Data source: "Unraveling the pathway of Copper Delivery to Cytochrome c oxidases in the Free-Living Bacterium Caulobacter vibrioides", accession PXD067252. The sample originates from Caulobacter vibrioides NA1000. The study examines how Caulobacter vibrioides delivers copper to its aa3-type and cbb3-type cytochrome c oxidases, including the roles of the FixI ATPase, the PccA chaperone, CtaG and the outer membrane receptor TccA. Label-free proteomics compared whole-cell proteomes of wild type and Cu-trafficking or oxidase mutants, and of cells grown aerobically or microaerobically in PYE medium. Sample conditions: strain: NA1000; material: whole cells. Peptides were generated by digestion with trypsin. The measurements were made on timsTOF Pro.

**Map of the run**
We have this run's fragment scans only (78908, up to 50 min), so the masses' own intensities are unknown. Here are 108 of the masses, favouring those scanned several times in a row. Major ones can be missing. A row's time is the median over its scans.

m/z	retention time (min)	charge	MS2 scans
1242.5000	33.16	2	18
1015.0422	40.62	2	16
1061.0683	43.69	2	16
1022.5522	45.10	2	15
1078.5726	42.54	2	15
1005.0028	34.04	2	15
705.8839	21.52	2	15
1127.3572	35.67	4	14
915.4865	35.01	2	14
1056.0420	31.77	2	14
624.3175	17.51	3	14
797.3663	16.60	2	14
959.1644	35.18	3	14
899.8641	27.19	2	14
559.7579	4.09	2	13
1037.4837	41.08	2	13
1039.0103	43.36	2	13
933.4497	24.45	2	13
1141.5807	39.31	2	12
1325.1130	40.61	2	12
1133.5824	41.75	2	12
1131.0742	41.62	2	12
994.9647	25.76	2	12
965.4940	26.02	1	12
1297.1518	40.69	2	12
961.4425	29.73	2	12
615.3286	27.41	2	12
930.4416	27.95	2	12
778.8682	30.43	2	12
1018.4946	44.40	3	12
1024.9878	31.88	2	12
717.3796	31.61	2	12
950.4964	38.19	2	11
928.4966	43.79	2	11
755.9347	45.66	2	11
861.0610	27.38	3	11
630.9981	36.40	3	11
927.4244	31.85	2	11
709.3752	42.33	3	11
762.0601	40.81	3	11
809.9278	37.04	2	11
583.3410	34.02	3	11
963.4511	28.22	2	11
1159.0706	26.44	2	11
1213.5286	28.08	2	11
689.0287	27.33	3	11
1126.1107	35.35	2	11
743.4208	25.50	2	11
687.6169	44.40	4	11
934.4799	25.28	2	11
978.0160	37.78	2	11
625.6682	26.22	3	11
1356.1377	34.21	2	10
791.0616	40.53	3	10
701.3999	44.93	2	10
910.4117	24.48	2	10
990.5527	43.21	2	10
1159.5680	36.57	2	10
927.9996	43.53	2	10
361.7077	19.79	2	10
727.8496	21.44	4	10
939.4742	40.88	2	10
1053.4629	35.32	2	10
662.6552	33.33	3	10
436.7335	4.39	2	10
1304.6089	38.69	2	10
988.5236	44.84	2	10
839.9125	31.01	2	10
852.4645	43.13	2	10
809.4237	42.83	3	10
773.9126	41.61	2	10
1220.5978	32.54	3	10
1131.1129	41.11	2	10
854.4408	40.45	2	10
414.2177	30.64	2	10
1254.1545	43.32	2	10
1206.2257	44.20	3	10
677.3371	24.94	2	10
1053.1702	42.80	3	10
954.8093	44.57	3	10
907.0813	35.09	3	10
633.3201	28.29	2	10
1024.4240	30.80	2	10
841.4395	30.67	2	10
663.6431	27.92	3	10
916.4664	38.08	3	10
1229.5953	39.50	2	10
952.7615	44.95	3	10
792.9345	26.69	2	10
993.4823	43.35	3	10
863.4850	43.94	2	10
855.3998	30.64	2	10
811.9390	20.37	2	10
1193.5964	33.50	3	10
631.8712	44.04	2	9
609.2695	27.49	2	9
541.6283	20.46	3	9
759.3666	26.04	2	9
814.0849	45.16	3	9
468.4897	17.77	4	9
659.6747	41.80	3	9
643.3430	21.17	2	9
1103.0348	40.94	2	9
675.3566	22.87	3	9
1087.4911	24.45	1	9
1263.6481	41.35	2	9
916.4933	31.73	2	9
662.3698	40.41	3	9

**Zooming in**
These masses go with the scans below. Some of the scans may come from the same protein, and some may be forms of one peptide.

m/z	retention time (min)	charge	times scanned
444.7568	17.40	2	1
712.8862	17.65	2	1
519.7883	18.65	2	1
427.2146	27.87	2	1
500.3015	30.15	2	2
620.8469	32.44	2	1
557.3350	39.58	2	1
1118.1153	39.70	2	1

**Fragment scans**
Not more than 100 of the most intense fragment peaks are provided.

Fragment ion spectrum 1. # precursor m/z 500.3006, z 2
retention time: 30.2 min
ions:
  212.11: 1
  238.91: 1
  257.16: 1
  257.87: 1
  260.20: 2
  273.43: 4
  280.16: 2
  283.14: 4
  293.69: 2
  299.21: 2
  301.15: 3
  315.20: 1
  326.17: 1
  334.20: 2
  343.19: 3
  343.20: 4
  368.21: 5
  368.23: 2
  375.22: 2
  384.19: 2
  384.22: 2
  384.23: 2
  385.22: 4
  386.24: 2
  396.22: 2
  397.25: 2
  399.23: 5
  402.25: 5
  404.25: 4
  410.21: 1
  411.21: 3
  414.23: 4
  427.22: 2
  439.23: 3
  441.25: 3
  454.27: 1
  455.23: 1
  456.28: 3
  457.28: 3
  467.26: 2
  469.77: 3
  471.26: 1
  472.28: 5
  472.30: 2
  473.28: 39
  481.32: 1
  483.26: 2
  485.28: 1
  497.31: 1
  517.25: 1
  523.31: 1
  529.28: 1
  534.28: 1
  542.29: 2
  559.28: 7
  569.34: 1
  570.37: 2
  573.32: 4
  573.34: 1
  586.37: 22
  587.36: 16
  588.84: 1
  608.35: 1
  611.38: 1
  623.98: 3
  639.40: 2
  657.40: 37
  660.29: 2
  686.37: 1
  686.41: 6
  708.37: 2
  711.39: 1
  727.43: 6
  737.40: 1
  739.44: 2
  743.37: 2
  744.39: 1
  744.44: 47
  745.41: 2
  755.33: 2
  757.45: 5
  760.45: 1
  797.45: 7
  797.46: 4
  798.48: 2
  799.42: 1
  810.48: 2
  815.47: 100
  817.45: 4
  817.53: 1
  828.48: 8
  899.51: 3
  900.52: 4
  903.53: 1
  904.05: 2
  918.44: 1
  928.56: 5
Likeliest peptide: AIASALAQVR [0.99]
Explained peaks: 402.25 y3+ | 473.28 y4+ | 586.37 y5+ | 293.69 y5++ | 657.40 y6+ | 744.44 y7+ | 815.47 y8+ | 928.56 y9+ | 343.20 b4+ | 414.23 b5+ | 257.16 y2-NH3+ | 385.22 y3-NH3+ | 569.34 y5-NH3+ | 797.46 y8-H2O+ | 399.23 y8-H2O++ | 396.22 b5-H2O+ | 386.24 a5+
Apparently also in the isolation window: VAAALTPDLK, charge 2, m/z 499.80; its peaks: 260.20 y2+ | 375.22 y3+ | 472.28 y4+ | 573.32 y5+ | 686.41 y6+ | 757.45 y7+ | 828.48 y8+ | 899.51 y9+

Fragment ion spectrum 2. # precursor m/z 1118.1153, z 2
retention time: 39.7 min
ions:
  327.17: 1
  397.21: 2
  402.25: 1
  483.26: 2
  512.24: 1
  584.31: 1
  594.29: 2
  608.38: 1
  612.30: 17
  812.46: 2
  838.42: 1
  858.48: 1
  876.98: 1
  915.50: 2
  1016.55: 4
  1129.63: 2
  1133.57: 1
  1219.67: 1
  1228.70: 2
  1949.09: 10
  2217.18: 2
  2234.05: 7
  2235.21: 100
Likeliest peptide: ASGAPVEPGAGIVLTGGASQLAGVR [0.90]
Explained peaks: 402.25 y4+ | 858.48 y9+ | 915.50 y10+ | 1016.55 y11+ | 1129.63 y12+ | 1228.70 y13+ | 812.46 y18++ | 876.98 y19++ | 1949.09 y21+ | 483.26 b6+ | 612.30 b7+ | 1219.67 b14+ | 594.29 b7-H2O+ | 584.31 a7+ | 2235.21 precursor+

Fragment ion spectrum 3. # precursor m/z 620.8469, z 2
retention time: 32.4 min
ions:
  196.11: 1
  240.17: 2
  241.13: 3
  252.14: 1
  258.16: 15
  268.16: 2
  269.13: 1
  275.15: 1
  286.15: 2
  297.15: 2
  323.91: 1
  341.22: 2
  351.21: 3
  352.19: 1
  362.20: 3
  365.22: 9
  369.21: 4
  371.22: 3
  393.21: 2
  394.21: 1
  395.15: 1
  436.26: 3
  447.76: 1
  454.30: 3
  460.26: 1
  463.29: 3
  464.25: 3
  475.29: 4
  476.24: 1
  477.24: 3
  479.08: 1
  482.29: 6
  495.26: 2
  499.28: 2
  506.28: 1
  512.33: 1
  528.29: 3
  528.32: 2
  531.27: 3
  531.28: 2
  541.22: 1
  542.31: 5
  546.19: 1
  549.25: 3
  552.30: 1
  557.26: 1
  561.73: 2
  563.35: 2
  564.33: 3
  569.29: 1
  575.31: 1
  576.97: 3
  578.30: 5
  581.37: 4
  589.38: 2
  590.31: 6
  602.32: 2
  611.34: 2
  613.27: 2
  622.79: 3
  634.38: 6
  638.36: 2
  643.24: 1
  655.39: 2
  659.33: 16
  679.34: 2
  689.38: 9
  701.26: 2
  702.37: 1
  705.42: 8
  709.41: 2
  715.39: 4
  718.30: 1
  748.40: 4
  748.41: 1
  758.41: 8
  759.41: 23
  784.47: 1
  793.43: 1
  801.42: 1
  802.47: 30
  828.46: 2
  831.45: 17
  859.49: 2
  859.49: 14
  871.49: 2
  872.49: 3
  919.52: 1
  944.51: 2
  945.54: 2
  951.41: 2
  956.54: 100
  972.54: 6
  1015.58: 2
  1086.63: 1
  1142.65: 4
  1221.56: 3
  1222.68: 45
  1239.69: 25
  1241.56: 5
Likeliest peptide: QPAIAAVDLGASK [0.90]
Explained peaks: 362.20 y4+ | 475.29 y5+ | 590.31 y6+ | 689.38 y7+ | 831.45 y9+ | 1015.58 y11+ | 297.15 b3+ | 552.30 b6+ | 499.28 y11-H2O++ | 393.21 b4-NH3+ | 464.25 b5-NH3+ | 748.40 b8-H2O+

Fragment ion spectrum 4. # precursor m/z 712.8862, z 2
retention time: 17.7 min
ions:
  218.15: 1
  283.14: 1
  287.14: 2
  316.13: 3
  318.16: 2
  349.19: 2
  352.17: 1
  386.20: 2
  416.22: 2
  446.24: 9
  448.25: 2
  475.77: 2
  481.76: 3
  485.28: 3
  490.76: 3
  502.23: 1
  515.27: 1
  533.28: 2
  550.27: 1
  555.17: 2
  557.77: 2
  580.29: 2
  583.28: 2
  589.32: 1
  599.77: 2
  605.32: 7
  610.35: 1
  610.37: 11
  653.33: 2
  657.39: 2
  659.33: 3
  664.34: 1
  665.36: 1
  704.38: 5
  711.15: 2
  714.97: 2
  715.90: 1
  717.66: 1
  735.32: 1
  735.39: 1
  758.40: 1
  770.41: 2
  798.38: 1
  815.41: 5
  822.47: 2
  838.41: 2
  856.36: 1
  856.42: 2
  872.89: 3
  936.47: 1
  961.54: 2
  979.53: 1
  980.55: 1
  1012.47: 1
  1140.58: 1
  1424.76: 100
Likeliest peptide: KRPIDPNASPMAK [0.99]
Explained peaks: 218.15 y2+ | 349.19 y3+ | 446.24 y4+ | 533.28 y5+ | 815.41 y8+ | 1140.58 y11+ | 610.37 b5+ | 979.53 b9+ | 515.27 y5-H2O+ | 798.38 y8-NH3+ | 481.76 b9-NH3++ | 704.38 precursor-NH3++ | 1424.76 precursor+

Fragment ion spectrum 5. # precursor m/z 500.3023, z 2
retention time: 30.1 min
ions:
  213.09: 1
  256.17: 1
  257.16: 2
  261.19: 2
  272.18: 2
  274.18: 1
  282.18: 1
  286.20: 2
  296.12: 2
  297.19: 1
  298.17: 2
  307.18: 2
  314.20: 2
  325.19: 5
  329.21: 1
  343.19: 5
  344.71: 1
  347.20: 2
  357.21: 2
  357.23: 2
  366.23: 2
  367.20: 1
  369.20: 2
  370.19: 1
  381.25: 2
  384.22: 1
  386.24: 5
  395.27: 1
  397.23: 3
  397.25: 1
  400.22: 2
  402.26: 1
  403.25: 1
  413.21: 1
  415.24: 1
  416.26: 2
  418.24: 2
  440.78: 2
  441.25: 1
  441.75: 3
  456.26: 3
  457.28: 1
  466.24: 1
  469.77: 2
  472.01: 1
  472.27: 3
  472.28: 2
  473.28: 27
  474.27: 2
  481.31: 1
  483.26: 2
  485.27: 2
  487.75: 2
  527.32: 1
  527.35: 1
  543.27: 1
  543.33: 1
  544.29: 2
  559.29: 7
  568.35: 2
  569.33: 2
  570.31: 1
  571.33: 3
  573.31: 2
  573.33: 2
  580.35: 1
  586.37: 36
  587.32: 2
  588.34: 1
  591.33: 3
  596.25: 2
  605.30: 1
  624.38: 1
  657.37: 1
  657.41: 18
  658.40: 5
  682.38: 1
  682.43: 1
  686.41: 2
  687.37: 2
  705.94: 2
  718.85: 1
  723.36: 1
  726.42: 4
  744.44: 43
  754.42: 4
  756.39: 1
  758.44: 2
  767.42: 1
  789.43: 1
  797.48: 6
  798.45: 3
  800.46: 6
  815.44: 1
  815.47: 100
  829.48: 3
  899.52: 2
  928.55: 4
The same precursor as scan 1 and at about the same time. The peaks in common include scan 1's b4+, y4+, y5+, y6+, y7+, y8+ and y9+.
Likeliest peptide: AIASALAQVR [0.99]
Explained peaks: 274.18 y2+ | 473.28 y4+ | 586.37 y5+ | 657.41 y6+ | 329.21 y6++ | 744.44 y7+ | 815.47 y8+ | 928.55 y9+ | 256.17 b3+ | 343.19 b4+ | 527.32 b6+ | 726.42 b8+ | 257.16 y2-NH3+ | 456.26 y4-NH3+ | 569.33 y5-NH3+ | 797.48 y8-H2O+ | 798.45 y8-NH3+ | 325.19 b4-H2O+ | 580.35 b7-H2O+ | 384.22 internal ALAQ

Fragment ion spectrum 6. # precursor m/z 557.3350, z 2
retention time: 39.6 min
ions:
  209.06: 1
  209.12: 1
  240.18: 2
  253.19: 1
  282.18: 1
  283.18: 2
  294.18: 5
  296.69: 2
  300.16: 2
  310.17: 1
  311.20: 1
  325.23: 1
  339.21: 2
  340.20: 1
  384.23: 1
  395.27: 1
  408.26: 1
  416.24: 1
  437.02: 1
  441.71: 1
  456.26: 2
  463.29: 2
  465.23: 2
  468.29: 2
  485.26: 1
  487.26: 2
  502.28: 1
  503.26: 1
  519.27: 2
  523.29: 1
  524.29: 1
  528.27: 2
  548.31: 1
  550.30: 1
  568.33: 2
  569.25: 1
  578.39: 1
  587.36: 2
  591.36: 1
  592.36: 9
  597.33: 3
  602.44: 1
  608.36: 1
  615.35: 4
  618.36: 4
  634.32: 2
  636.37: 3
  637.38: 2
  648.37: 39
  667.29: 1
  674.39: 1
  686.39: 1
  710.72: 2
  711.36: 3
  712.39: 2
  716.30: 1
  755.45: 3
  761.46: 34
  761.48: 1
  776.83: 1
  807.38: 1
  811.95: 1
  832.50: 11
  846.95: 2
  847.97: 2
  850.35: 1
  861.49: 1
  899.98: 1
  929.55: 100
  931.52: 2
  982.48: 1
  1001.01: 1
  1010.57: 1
Likeliest peptide: LAPALGPSLFK [0.99]
Explained peaks: 294.18 y2+ | 591.36 y5+ | 648.37 y6+ | 761.46 y7+ | 832.50 y8+ | 929.55 y9+ | 282.18 b3+

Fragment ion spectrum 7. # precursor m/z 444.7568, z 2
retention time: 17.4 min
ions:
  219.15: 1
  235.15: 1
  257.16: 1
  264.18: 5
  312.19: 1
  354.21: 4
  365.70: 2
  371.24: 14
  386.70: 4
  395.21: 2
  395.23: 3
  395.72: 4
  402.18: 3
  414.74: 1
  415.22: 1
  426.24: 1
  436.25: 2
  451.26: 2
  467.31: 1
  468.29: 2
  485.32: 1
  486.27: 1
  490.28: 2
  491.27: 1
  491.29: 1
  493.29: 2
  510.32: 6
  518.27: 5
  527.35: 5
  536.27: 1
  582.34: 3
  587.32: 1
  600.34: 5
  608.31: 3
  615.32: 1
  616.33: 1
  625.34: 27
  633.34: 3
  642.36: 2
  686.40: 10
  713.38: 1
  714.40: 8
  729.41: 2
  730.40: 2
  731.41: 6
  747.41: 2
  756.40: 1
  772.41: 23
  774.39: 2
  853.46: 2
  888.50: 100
Likeliest peptide: VFDRPVR [0.99]
Explained peaks: 371.24 y3+ | 527.35 y4+ | 264.18 y4++ | 642.36 y5+ | 395.23 y6++ | 518.27 b4+ | 615.32 b5+ | 714.40 b6+ | 257.16 y2-NH3+ | 354.21 y3-NH3+ | 510.32 y4-NH3+ | 625.34 y5-NH3+ | 772.41 y6-NH3+ | 386.70 y6-NH3++ | 219.15 a2+ | 490.28 a4+ | 686.40 a6+ | 436.25 precursor-NH3++ | 888.50 precursor+

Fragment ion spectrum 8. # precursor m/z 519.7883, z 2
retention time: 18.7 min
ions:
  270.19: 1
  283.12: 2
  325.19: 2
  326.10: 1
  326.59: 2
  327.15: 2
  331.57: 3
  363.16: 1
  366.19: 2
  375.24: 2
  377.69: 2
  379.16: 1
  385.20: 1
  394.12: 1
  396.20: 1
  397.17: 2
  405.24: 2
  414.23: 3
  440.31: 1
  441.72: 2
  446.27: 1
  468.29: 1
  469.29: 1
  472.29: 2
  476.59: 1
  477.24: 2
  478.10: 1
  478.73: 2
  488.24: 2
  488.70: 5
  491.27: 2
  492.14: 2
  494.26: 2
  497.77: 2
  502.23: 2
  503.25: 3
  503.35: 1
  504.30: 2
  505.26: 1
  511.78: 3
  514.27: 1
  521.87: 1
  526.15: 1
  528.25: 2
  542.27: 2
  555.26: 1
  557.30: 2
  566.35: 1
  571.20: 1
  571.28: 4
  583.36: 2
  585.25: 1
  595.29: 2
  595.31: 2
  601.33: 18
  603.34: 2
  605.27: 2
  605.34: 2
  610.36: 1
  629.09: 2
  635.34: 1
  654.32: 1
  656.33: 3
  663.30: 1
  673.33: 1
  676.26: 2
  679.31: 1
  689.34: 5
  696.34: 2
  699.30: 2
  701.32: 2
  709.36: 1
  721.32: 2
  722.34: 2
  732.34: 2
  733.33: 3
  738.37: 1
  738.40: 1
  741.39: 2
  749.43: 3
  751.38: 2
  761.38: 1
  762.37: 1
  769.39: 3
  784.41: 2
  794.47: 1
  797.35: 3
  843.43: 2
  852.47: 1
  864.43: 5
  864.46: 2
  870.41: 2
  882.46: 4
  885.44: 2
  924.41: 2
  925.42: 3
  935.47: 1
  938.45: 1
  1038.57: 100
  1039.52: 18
Likeliest peptide: RLPTPPSDR [0.90]
Explained peaks: 571.28 y5+ | 769.39 y7+ | 882.46 y8+ | 270.19 b2+ | 468.29 b4+ | 749.43 b7+ | 864.46 b8+ | 654.32 y6-H2O+ | 751.38 y7-H2O+ | 1038.57 precursor+

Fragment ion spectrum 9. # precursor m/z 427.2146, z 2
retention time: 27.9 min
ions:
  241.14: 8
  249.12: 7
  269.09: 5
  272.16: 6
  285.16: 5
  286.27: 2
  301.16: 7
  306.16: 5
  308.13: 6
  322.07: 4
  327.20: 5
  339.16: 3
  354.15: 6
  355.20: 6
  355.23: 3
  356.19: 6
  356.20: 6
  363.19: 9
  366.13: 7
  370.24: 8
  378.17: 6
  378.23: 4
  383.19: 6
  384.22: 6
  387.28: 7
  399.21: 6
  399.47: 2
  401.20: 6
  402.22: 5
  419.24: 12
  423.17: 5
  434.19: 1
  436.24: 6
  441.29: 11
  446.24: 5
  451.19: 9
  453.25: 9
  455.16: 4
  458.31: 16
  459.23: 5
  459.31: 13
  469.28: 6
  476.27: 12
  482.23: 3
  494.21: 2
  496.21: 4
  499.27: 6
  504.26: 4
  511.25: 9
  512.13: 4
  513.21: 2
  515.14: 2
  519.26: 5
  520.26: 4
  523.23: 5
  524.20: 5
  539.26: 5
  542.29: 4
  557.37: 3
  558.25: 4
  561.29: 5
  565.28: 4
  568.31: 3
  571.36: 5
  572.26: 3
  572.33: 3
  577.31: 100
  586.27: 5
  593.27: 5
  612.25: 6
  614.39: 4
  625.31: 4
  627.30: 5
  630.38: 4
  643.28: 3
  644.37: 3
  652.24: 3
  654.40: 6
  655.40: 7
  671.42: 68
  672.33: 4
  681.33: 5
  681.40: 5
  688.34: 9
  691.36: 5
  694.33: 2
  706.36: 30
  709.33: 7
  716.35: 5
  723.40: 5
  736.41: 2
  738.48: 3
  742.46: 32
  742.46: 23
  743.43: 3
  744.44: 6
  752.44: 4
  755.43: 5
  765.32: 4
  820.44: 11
Likeliest peptide: FETGLMR [0.99]
Explained peaks: 306.16 y2+ | 419.24 y3+ | 476.27 y4+ | 577.31 y5+ | 706.36 y6+ | 378.17 b3+ | 402.22 y3-NH3+ | 459.23 y4-NH3+ | 688.34 y6-H2O+ | 249.12 a2+ | 401.20 internal ETGL

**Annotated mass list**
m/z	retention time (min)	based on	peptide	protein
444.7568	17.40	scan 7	VFDRPVR	ftsA
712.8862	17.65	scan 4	KRPIDPNASPMAK	ftsA
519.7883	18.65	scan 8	RLPTPPSDR	Patatin family phospholipase domain protein (A0A0H3CCM4)
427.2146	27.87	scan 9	FETGLMR	Patatin family phospholipase domain protein (A0A0H3CCM4)
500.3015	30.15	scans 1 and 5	AIASALAQVR	ftsA
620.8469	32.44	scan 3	QPAIAAVDLGASK	ftsA
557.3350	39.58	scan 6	LAPALGPSLFK	Patatin family phospholipase domain protein (A0A0H3CCM4)
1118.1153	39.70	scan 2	ASGAPVEPGAGIVLTGGASQLAGVR	ftsA

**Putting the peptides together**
- Scans 1, 2, 3, 4, 5 and 7: 5 peptides of Cell division protein FtsA (ftsA, A0A0H3C9K0). These scans cover residues 21-33, 130-139, 335-359, 365-371 and 420-432 of its 441 residues.
- Scans 6, 8 and 9: 3 peptides of Patatin family phospholipase domain protein (CCNA_03602, A0A0H3CCM4). These scans cover residues 28-36, 151-161 and 356-362 of its 424 residues.